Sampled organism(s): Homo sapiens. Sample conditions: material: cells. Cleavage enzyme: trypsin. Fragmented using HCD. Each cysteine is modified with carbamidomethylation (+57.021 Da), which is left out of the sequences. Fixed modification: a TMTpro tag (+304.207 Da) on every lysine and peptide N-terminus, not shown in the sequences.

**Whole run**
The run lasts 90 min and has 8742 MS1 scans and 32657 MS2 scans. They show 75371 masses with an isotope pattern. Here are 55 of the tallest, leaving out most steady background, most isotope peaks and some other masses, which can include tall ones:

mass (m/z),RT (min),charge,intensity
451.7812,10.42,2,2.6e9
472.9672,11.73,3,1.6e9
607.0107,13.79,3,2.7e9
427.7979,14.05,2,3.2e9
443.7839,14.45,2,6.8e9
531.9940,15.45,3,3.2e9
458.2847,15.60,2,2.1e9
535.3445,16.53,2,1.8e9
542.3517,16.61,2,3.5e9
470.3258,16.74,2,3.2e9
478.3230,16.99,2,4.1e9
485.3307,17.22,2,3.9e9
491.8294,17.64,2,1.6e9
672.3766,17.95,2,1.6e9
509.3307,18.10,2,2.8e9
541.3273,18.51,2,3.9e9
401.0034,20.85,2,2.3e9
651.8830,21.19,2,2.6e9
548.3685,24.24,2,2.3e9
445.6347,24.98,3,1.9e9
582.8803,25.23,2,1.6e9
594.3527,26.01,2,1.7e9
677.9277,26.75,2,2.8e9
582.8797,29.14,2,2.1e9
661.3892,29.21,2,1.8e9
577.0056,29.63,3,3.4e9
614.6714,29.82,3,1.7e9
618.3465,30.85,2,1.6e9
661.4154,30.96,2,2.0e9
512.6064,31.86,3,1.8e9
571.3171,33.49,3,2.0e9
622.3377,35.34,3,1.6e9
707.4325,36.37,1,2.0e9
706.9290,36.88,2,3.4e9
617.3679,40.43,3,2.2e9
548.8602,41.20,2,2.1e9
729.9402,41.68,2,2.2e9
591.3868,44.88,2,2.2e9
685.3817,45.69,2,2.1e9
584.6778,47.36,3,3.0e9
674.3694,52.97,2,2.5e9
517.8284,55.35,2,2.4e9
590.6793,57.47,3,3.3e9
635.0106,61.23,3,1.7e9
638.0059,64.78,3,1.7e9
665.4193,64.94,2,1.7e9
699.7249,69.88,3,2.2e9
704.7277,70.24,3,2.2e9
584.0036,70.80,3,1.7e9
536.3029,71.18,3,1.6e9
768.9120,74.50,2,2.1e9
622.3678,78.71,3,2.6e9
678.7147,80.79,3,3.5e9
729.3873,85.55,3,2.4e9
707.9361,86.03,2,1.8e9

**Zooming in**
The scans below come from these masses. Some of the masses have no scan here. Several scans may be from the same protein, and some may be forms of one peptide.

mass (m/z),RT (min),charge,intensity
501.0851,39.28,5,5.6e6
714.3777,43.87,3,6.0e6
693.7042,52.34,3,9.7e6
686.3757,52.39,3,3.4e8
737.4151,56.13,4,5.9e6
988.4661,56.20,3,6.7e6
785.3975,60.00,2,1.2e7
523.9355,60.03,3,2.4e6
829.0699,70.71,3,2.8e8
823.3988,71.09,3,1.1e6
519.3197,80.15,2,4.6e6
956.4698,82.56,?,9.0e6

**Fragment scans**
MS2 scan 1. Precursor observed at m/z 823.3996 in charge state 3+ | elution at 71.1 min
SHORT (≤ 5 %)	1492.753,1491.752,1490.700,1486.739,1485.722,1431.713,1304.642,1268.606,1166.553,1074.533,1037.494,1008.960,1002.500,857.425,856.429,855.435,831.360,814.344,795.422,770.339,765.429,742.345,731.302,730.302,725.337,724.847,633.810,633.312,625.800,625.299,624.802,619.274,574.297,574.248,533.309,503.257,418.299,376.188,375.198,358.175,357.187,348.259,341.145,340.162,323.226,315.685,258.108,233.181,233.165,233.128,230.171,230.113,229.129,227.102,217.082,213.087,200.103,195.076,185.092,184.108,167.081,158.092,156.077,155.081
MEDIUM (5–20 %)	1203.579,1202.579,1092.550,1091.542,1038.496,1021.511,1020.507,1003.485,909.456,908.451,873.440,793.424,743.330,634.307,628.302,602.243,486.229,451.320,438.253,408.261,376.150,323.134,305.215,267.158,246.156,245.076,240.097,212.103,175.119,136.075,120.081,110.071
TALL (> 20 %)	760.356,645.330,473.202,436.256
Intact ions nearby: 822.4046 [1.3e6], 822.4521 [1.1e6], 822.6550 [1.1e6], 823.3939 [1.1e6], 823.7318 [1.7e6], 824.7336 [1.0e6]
Interpreted peaks: [(175.119, "y1 +R"), (246.156, "y2 +A"), (375.198, "y3 +E"), (503.257, "y4 +Q"), (574.297, "y5 +A"), (645.330, "y6 +A"), (760.356, "y7 +D"), (873.440, "y8 +I"), (1020.507, "y9 +F"), (1091.542, "y10 +A"), (1202.579, "y11 +Q(-17.03)"), (436.256, "b1 +M"), (533.309, "b2 +P"), (793.424, "b4 +PY"), (908.451, "b5 +D"), (1037.494, "b6 +E"), (158.092, "y1-NH3"), (229.129, "y2-NH3"), (357.187, "y3-H2O"), (358.175, "y3-NH3"), (486.229, "y4-NH3"), (628.302, "y6-NH3"), (742.345, "y7-H2O"), (743.330, "y7-NH3"), (855.435, "y8-H2O"), (1002.500, "y9-H2O"), (1003.485, "y9-NH3"), (408.261, "a1"), (765.429, "a4"), (185.092, "internal TQ(-17.03)-CO"), (195.076, "internal TQ(-17.03)-H2O"), (200.103, "internal AQ"), (212.103, "internal QT-H2O"), (213.087, "internal TQ(-17.03)"), (217.082, "internal DE-CO"), (230.113, "internal QT"), (240.097, "internal EQ-H2O"), (245.076, "internal DE"), (258.108, "internal EQ"), (323.134, "internal QTQ(-17.03)-H2O"), (341.145, "internal QTQ(-17.03)"), (376.150, "internal PYD"), (376.188, "internal FID"), (473.202, "internal PPYD"), (602.243, "internal PPYDE"), (730.302, "internal PPYDEQ"), (120.081, "imm F"), (136.075, "imm Y"), (305.215, "whole tag"), (909.456, "b5 13C"), (1021.511, "y9 13C"), (1092.550, "y10 13C"), (1203.579, "y11 13C")]
First choice: MPPYDEQTQ(-17.03)AFIDAAQEAR - 55%; else MPPYDEQ(-17.03)TQAFIDAAQEAR - 20%
Too few site-determining ions to place the modification firmly.
From: Glucosidase 2 subunit beta (PRKCSH, P14314), if the peptide is right

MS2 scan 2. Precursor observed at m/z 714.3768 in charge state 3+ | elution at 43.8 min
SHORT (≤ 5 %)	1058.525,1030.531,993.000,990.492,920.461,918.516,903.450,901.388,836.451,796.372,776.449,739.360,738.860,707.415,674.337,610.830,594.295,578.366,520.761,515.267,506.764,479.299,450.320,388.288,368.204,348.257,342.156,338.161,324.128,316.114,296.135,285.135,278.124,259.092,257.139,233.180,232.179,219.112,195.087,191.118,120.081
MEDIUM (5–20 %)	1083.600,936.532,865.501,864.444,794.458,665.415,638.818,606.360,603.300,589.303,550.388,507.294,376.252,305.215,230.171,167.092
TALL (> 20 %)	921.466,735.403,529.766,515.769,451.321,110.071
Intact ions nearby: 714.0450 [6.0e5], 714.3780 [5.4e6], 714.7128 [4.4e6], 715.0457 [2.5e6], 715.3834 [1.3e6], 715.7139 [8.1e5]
Interpreted peaks: [(451.321, "y1 +K"), (550.388, "y2 +V"), (665.415, "y3 +D"), (794.458, "y4 +E"), (865.501, "y5 +A"), (936.532, "y6 +A"), (1083.600, "y7 +F"), (610.830, "y8^2 +H"), (376.252, "b1 +A"), (507.294, "b2 +M"), (606.360, "b3 +V"), (735.403, "b4 +E"), (864.444, "b5 +E"), (921.466, "b6 +G"), (1058.525, "b7 +H"), (529.766, "b7^2"), (603.300, "b8^2 +F"), (638.818, "b9^2 +A"), (674.337, "b10^2 +A"), (738.860, "b11^2 +E"), (796.372, "b12^2 +D"), (776.449, "y4-H2O"), (918.516, "y6-H2O"), (903.450, "b6-H2O"), (520.761, "b7-H2O^2"), (594.295, "b8-H2O^2"), (348.257, "a1"), (479.299, "a2"), (578.366, "a3"), (836.451, "a5"), (1030.531, "a7"), (167.092, "internal GH-CO"), (191.118, "internal FA-CO"), (195.087, "internal GH"), (219.112, "internal FA"), (257.139, "internal HF-CO"), (259.092, "internal EE"), (285.135, "internal HF"), (316.114, "internal EEG"), (324.128, "internal EGH"), (342.156, "internal GHF"), (110.071, "imm H"), (120.081, "imm F"), (305.215, "whole tag"), (739.360, "b11^2 13C")]
First choice: AMVEEGHFAAEDVK - 99%
From: Spectrin alpha chain, non-erythrocytic 1 (SPTAN1, Q13813)

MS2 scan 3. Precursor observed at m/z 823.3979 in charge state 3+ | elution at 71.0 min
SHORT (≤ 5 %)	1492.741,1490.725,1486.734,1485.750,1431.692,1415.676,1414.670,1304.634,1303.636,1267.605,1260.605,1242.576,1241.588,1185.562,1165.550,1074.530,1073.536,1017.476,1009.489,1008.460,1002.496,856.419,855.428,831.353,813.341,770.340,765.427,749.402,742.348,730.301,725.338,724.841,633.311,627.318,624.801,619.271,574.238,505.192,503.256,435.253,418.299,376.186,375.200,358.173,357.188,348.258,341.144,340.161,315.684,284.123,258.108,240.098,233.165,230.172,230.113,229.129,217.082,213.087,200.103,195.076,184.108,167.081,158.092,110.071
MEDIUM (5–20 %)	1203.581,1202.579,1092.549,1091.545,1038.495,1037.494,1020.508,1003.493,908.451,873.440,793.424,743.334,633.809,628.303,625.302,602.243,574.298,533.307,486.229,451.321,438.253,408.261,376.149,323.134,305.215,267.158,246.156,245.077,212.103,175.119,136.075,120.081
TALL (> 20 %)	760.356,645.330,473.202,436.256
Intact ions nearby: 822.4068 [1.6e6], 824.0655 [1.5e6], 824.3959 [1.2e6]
Interpreted peaks: [(175.119, "y1 +R"), (246.156, "y2 +A"), (375.200, "y3 +E"), (503.256, "y4 +Q"), (574.298, "y5 +A"), (645.330, "y6 +A"), (760.356, "y7 +D"), (873.440, "y8 +I"), (1020.508, "y9 +F"), (1091.545, "y10 +A"), (1202.579, "y11 +Q(-17.03)"), (1303.636, "y12 +T"), (1431.692, "y13 +Q"), (436.256, "b1 +M"), (533.307, "b2 +P"), (793.424, "b4 +PY"), (908.451, "b5 +D"), (1037.494, "b6 +E"), (1165.550, "b7 +Q"), (158.092, "y1-NH3"), (229.129, "y2-NH3"), (357.188, "y3-H2O"), (358.173, "y3-NH3"), (486.229, "y4-NH3"), (627.318, "y6-H2O"), (628.303, "y6-NH3"), (742.348, "y7-H2O"), (743.334, "y7-NH3"), (855.428, "y8-H2O"), (856.419, "y8-NH3"), (1002.496, "y9-H2O"), (1003.493, "y9-NH3"), (1073.536, "y10-H2O"), (1074.530, "y10-NH3"), (1185.562, "y11-NH3"), (1414.670, "y13-NH3"), (1008.460, "y18-NH3^2"), (408.261, "a1"), (765.427, "a4"), (195.076, "internal TQ(-17.03)-H2O"), (200.103, "internal AQ"), (212.103, "internal QT-H2O"), (213.087, "internal TQ(-17.03)"), (217.082, "internal DE-CO"), (230.113, "internal QT"), (240.098, "internal EQ-H2O"), (245.077, "internal DE"), (258.108, "internal EQ"), (284.123, "internal TQ(-17.03)A"), (323.134, "internal QTQ(-17.03)-H2O"), (341.144, "internal QTQ(-17.03)"), (376.149, "internal PYD"), (376.186, "internal FID"), (473.202, "internal PPYD"), (505.192, "internal PYDE"), (602.243, "internal PPYDE"), (730.301, "internal PPYDEQ"), (120.081, "imm F"), (136.075, "imm Y"), (305.215, "whole tag"), (1038.495, "b6 13C"), (1092.549, "y10 13C"), (1203.581, "y11 13C"), (1304.634, "y12 13C"), (1415.676, "y13-NH3 13C")]
First choice: MPPYDEQTQ(-17.03)AFIDAAQEAR - 75%
From: Glucosidase 2 subunit beta (PRKCSH, P14314), if the peptide is right

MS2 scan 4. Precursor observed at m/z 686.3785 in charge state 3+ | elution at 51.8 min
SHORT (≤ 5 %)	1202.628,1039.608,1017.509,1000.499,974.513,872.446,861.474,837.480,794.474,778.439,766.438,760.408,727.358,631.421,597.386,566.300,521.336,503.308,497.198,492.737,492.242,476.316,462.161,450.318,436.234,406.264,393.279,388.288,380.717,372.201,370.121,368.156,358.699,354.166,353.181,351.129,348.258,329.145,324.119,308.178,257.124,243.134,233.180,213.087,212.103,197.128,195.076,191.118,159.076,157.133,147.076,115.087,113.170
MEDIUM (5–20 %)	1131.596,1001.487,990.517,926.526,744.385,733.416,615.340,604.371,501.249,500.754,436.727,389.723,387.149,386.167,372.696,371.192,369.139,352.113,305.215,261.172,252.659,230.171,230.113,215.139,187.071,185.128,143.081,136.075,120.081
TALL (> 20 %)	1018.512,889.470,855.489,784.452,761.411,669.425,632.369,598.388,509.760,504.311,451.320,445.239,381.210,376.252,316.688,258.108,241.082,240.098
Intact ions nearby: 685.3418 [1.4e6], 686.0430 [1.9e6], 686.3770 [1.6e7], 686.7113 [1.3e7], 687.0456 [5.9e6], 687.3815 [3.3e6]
Interpreted peaks: [(451.320, "y1 +K"), (598.388, "y2 +F"), (669.425, "y3 +A"), (784.452, "y4 +D"), (855.489, "y5 +A"), (926.526, "y6 +A"), (1039.608, "y7 +L"), (376.252, "b1 +A"), (504.311, "b2 +Q"), (632.369, "b3 +Q"), (761.411, "b4 +E"), (889.470, "b5 +Q"), (1018.512, "b6 +E"), (1131.596, "b7 +L"), (1202.628, "b8 +A"), (766.438, "y4-H2O"), (837.480, "y5-H2O"), (615.340, "b3-NH3"), (744.385, "b4-NH3"), (872.446, "b5-NH3"), (1000.499, "b6-H2O"), (1001.487, "b6-NH3"), (348.258, "a1"), (476.316, "a2"), (604.371, "a3"), (733.416, "a4"), (861.474, "a5"), (990.517, "a6"), (115.087, "internal AA-CO"), (143.081, "internal AA"), (157.133, "internal LA-CO"), (159.076, "internal AD-CO"), (185.128, "internal LA"), (187.071, "internal AD"), (215.139, "internal EL-CO"), (230.113, "internal QE-CO"), (240.098, "internal QE-H2O"), (243.134, "internal EL"), (257.124, "internal QQ"), (258.108, "internal QE"), (329.145, "internal AADA"), (353.181, "internal QEL-H2O"), (368.156, "internal QQE-H2O"), (369.139, "internal EQE-H2O"), (371.192, "internal QEL"), (386.167, "internal QQE"), (387.149, "internal EQE"), (120.081, "imm F"), (305.215, "whole tag")]
First choice: AQQEQELAADAFK - 99%
From: Glucosidase 2 subunit beta (PRKCSH, P14314)

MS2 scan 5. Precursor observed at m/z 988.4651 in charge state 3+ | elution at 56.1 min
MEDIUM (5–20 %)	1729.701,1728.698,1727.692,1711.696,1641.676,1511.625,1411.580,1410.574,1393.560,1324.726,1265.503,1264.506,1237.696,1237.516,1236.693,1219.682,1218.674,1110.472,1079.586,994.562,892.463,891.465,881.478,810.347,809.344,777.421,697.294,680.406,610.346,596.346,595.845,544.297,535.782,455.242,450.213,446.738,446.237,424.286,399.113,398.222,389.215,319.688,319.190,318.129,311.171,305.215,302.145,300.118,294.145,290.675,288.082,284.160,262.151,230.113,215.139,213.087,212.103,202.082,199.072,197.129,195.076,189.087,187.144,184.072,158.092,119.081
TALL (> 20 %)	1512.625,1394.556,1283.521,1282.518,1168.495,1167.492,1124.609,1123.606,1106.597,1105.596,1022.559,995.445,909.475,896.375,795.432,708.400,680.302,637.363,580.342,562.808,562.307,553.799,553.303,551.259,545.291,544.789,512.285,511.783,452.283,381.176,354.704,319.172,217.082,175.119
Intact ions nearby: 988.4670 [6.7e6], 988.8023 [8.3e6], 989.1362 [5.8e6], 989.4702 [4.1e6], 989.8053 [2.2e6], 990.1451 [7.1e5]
Interpreted peaks: [(175.119, "y1 +R"), (262.151, "y2 +S"), (319.172, "y3 +G"), (450.213, "y4 +M"), (551.259, "y5 +T"), (680.302, "y6 +E"), (809.344, "y7 +E"), (896.375, "y8 +S"), (995.445, "y9 +V"), (1110.472, "y10 +D"), (1167.492, "y11 +G"), (1282.518, "y12 +N(+0.98)"), (1410.574, "y13 +Q"), (1511.625, "y14 +T"), (1727.692, "y16 +SE"), (452.283, "b1 +F"), (580.342, "b2 +Q"), (637.363, "b3 +G"), (708.400, "b4 +A"), (795.432, "b5 +S"), (909.475, "b6 +N"), (1022.559, "b7 +L"), (1123.606, "b8 +T"), (1236.693, "b9 +L"), (158.092, "y1-NH3"), (302.145, "y3-NH3"), (1264.506, "y12-H2O"), (1265.503, "y12-NH3"), (1393.560, "y13-NH3"), (777.421, "b5-H2O"), (891.465, "b6-H2O"), (1105.596, "b8-H2O"), (1218.674, "b9-H2O"), (424.286, "a1"), (680.406, "a4"), (881.478, "a6"), (994.562, "a7"), (184.072, "internal SN-H2O"), (187.144, "internal LT-CO"), (189.087, "internal SE-CO"), (197.129, "internal LT-H2O"), (199.072, "internal SE-H2O"), (202.082, "internal SN"), (212.103, "internal TQ-H2O"), (215.139, "internal LT"), (217.082, "internal SE"), (230.113, "internal TQ"), (288.082, "internal N(+0.98)GD"), (300.118, "internal SET-H2O"), (318.129, "internal SET"), (305.215, "whole tag"), (810.347, "y7 13C"), (892.463, "b6-H2O 13C"), (1106.597, "b8-H2O 13C"), (1124.609, "b8 13C"), (1168.495, "y11 13C"), (1219.682, "b9-H2O 13C"), (1237.696, "b9 13C"), (1283.521, "y12 13C"), (1394.556, "y13-NH3 13C"), (1512.625, "y14 13C"), (1728.698, "y16 13C"), (1729.701, "y16 13C2")]
First choice: FQGASNLTLSETQN(+0.98)GDVSEETMGSR - 98%
From: ATP-dependent RNA helicase DDX18 (DDX18, Q9NVP1)

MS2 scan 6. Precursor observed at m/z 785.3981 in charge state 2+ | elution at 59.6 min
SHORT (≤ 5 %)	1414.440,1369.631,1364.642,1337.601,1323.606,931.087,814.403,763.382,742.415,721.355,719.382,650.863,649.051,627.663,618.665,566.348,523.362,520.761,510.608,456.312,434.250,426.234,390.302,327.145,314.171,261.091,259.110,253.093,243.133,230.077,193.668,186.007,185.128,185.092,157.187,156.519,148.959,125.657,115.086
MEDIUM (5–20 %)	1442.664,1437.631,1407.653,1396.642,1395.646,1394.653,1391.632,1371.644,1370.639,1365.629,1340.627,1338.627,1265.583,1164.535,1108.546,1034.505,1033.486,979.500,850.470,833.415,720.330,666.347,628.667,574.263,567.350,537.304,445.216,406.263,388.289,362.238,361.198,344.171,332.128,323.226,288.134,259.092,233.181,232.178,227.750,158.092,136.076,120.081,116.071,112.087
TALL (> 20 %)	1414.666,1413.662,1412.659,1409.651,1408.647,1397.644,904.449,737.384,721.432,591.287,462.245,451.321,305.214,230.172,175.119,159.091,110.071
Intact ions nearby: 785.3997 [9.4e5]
Interpreted peaks: [(175.119, "y1 +R"), (361.198, "y2 +W"), (462.245, "y3 +T"), (591.287, "y4 +E"), (720.330, "y5 +E"), (833.415, "y6 +L"), (904.449, "y7 +A"), (1033.486, "y8 +E"), (1164.535, "y9 +M"), (406.263, "b1 +T"), (537.304, "b2 +M"), (666.347, "b3 +E"), (737.384, "b4 +A"), (850.470, "b5 +L"), (979.500, "b6 +E"), (1108.546, "b7 +E"), (158.092, "y1-NH3"), (344.171, "y2-NH3"), (445.216, "y3-NH3"), (574.263, "y4-NH3"), (719.382, "b4-H2O"), (314.171, "internal EAL"), (332.128, "internal MEA"), (112.087, "imm R-NH3"), (159.091, "imm W"), (305.214, "whole tag")]
First choice: TMEALEETWR - 99%
From: Spectrin alpha chain, non-erythrocytic 1 (SPTAN1, Q13813)

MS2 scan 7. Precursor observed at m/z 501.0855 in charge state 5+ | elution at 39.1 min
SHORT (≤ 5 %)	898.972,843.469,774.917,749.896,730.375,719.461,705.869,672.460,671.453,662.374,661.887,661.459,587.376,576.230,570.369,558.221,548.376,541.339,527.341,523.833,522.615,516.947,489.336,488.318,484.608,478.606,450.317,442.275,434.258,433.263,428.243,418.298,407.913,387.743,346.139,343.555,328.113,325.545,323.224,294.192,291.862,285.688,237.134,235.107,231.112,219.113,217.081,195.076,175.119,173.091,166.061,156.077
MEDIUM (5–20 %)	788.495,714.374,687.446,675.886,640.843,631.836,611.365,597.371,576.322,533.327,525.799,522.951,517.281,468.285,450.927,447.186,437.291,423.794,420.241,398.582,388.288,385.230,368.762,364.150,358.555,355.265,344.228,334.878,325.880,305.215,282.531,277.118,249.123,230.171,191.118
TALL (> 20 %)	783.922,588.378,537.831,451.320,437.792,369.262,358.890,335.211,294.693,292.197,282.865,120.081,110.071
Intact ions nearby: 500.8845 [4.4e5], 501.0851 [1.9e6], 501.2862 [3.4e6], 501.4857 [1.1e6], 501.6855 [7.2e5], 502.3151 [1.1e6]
Interpreted peaks: [(451.320, "y1 +K"), (588.378, "y2 +H"), (294.693, "y2^2"), (687.446, "y3 +V"), (344.228, "y3^2"), (788.495, "y4 +T"), (468.285, "y5^2 +F"), (525.799, "y6^2 +D"), (576.322, "y7^2 +T"), (640.843, "y8^2 +E"), (714.374, "y9^2 +F"), (749.896, "y10^2 +A"), (369.262, "b1^2 +K"), (437.792, "b2^2 +H"), (292.197, "b2^3"), (335.211, "b3^3 +E"), (537.831, "b4^2 +A"), (358.890, "b4^3"), (611.365, "b5^2 +F"), (407.913, "b5^3"), (675.886, "b6^2 +E"), (450.927, "b6^3"), (484.608, "b7^3 +T"), (783.922, "b8^2 +D"), (522.951, "b8^3"), (570.369, "y2-H2O"), (517.281, "y6-NH3^2"), (631.836, "y8-H2O^2"), (705.869, "y9-NH3^2"), (774.917, "b8-H2O^2"), (898.972, "b10-H2O^2"), (191.118, "internal AF-CO"), (217.081, "internal TD"), (219.113, "internal AF"), (231.112, "internal FT-H2O"), (237.134, "internal VH"), (249.123, "internal FT"), (277.118, "internal FE"), (346.139, "internal TDF-H2O"), (364.150, "internal TDF"), (110.071, "imm H"), (120.081, "imm F"), (305.215, "whole tag")]
First choice: KHEAFETDFTVHK - 99%
From: Spectrin alpha chain, non-erythrocytic 1 (SPTAN1, Q13813)

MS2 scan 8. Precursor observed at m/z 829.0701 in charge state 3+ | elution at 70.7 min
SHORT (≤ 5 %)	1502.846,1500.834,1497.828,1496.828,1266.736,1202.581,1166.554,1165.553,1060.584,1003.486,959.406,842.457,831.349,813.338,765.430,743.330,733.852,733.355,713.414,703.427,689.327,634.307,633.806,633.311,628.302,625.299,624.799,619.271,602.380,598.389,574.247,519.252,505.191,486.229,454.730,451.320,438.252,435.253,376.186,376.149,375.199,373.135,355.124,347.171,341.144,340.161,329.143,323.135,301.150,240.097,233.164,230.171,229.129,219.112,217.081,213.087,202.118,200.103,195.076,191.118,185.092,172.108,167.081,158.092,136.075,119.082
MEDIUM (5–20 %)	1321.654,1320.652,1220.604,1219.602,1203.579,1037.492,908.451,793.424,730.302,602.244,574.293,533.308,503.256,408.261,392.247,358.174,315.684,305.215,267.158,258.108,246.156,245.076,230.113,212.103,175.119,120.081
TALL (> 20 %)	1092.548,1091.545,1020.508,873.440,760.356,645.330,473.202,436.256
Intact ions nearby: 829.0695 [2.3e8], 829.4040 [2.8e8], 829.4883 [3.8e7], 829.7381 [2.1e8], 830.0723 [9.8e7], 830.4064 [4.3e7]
Interpreted peaks: [(175.119, "y1 +R"), (246.156, "y2 +A"), (375.199, "y3 +E"), (503.256, "y4 +Q"), (574.293, "y5 +A"), (645.330, "y6 +A"), (760.356, "y7 +D"), (873.440, "y8 +I"), (1020.508, "y9 +F"), (1091.545, "y10 +A"), (1219.602, "y11 +Q"), (1320.652, "y12 +T"), (436.256, "b1 +M"), (533.308, "b2 +P"), (793.424, "b4 +PY"), (908.451, "b5 +D"), (1037.492, "b6 +E"), (1165.553, "b7 +Q"), (158.092, "y1-NH3"), (229.129, "y2-NH3"), (358.174, "y3-NH3"), (486.229, "y4-NH3"), (628.302, "y6-NH3"), (743.330, "y7-NH3"), (1003.486, "y9-NH3"), (1202.581, "y11-NH3"), (408.261, "a1"), (765.430, "a4"), (172.108, "internal QA-CO"), (191.118, "internal AF-CO"), (200.103, "internal QA"), (202.118, "internal QT-CO"), (212.103, "internal QT-H2O"), (217.081, "internal DE-CO"), (219.112, "internal AF"), (230.113, "internal QT"), (240.097, "internal EQ-H2O"), (245.076, "internal DE"), (258.108, "internal EQ"), (301.150, "internal TQA"), (329.143, "internal AQE"), (347.171, "internal QAF"), (355.124, "internal DEQ-H2O"), (373.135, "internal DEQ"), (376.149, "internal PYD"), (376.186, "internal FID"), (473.202, "internal PPYD"), (505.191, "internal PYDE"), (602.244, "internal PPYDE"), (730.302, "internal PPYDEQ"), (120.081, "imm F"), (136.075, "imm Y"), (305.215, "whole tag"), (1092.548, "y10 13C"), (1166.554, "b7 13C"), (1203.579, "y11-NH3 13C"), (1220.604, "y11 13C"), (1321.654, "y12 13C")]
First choice: MPPYDEQTQAFIDAAQEAR - 99%
From: Glucosidase 2 subunit beta (PRKCSH, P14314)

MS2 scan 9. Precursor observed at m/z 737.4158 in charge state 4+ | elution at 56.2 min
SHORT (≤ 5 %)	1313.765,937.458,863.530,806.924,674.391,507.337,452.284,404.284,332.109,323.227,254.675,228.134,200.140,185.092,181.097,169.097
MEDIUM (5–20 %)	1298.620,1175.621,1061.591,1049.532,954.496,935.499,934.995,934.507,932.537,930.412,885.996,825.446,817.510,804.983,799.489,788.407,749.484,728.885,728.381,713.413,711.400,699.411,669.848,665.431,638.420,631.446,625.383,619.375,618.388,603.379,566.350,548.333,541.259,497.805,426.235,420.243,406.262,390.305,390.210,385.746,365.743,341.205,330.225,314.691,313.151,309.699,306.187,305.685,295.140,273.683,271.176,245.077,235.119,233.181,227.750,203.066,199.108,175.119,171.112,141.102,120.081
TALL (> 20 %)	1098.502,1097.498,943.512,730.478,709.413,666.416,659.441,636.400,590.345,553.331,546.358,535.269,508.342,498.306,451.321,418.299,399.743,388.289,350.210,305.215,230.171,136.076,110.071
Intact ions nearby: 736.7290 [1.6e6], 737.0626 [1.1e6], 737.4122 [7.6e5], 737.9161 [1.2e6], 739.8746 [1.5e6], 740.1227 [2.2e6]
Interpreted peaks: [(451.321, "y1 +K"), (508.342, "y2 +G"), (254.675, "y2^2"), (636.400, "y3 +Q"), (749.484, "y4 +L"), (863.530, "y5 +N"), (804.983, "y9^2"), (418.299, "b1 +L"), (546.358, "b2 +Q"), (659.441, "b3 +I"), (730.478, "b4 +A"), (817.510, "b5 +S"), (932.537, "b6 +D"), (1175.621, "b8 +EN"), (885.996, "b10^2 +YK"), (943.512, "b11^2 +D"), (618.388, "y3-H2O"), (619.375, "y3-NH3"), (934.507, "b11-H2O^2"), (934.995, "b11-NH3^2"), (390.305, "a1"), (631.446, "a3"), (295.140, "internal PTN-H2O"), (313.151, "internal PTN"), (332.109, "internal SDE"), (426.235, "internal PTNL"), (711.400, "internal YKD"), (825.446, "internal NYKD"), (136.076, "imm Y"), (305.215, "whole tag"), (935.499, "b11-NH3^2 13C")]
First choice: LQIASDENYKDPTNLQGK - 99%
From: Spectrin alpha chain, non-erythrocytic 1 (SPTAN1, Q13813)

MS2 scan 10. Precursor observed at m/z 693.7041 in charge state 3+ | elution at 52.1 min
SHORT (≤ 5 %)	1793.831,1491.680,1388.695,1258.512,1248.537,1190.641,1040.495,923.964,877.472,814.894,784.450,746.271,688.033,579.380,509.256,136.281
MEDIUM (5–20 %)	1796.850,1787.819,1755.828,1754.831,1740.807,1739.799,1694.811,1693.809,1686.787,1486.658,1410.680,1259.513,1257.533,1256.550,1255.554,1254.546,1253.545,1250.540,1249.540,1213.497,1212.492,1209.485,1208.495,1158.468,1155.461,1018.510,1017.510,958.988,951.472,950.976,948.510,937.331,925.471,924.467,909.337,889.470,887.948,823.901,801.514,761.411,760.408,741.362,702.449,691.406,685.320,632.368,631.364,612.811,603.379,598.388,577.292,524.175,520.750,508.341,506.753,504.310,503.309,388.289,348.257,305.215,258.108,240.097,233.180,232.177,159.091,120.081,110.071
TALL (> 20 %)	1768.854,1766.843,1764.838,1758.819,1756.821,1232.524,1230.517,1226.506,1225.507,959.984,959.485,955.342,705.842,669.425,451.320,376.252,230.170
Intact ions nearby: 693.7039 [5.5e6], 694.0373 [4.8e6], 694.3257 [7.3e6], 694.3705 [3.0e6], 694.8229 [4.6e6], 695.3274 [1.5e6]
Interpreted peaks: no ion series assigned
First choice: not identified

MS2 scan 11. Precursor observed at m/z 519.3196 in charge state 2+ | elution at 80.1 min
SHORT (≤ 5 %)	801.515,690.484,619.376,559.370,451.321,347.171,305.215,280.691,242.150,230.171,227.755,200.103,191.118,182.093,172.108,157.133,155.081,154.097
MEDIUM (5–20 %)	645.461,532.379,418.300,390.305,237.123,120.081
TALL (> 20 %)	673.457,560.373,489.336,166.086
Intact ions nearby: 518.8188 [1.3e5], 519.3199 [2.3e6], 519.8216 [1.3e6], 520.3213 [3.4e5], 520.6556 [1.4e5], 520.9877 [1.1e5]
Interpreted peaks: [(166.086, "y1 +F"), (237.123, "y2 +A"), (418.300, "b1 +I"), (489.336, "b2 +A"), (560.373, "b3 +A"), (673.457, "b4 +L"), (801.515, "b5 +Q"), (347.171, "y3-H2O"), (390.305, "a1"), (532.379, "a3"), (645.461, "a4"), (172.108, "internal QA-CO"), (200.103, "internal QA"), (242.150, "internal LQ"), (120.081, "imm F"), (305.215, "whole tag")]
First choice: IAALQAF - 99%
From: Spectrin alpha chain, non-erythrocytic 1 (SPTAN1, Q13813)

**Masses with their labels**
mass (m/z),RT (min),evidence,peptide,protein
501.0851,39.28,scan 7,KHEAFETDFTVHK,SPTAN1
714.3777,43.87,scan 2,AMVEEGHFAAEDVK,SPTAN1
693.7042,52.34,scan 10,not assigned,-
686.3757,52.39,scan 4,AQQEQELAADAFK,PRKCSH
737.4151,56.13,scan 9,LQIASDENYKDPTNLQGK,SPTAN1
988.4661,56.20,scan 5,FQGASNLTLSETQN(+0.98)GDVSEETMGSR,DDX18
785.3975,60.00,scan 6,TMEALEETWR,SPTAN1
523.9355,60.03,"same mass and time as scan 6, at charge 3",TMEALEETWR,SPTAN1
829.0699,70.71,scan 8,MPPYDEQTQAFIDAAQEAR,PRKCSH
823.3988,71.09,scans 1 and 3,MPPYDEQTQ(-17.03)AFIDAAQEAR (uncertain),"PRKCSH, if the peptide is right"
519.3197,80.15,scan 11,IAALQAF,SPTAN1
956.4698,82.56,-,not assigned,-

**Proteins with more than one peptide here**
- Scans 2, 6, 7, 9 and 11: 5 peptides of Spectrin alpha chain, non-erythrocytic 1 (SPTAN1, Q13813). These scans cover residues 64-81, 849-862, 1501-1507, 1911-1923 and 2171-2180 of its 2472 residues.
- Scans 4 and 8: 2 peptides of Glucosidase 2 subunit beta (PRKCSH, P14314). These scans cover residues 207-219 and 356-374 of its 528 residues. Scans 1 and 3 may belong here too.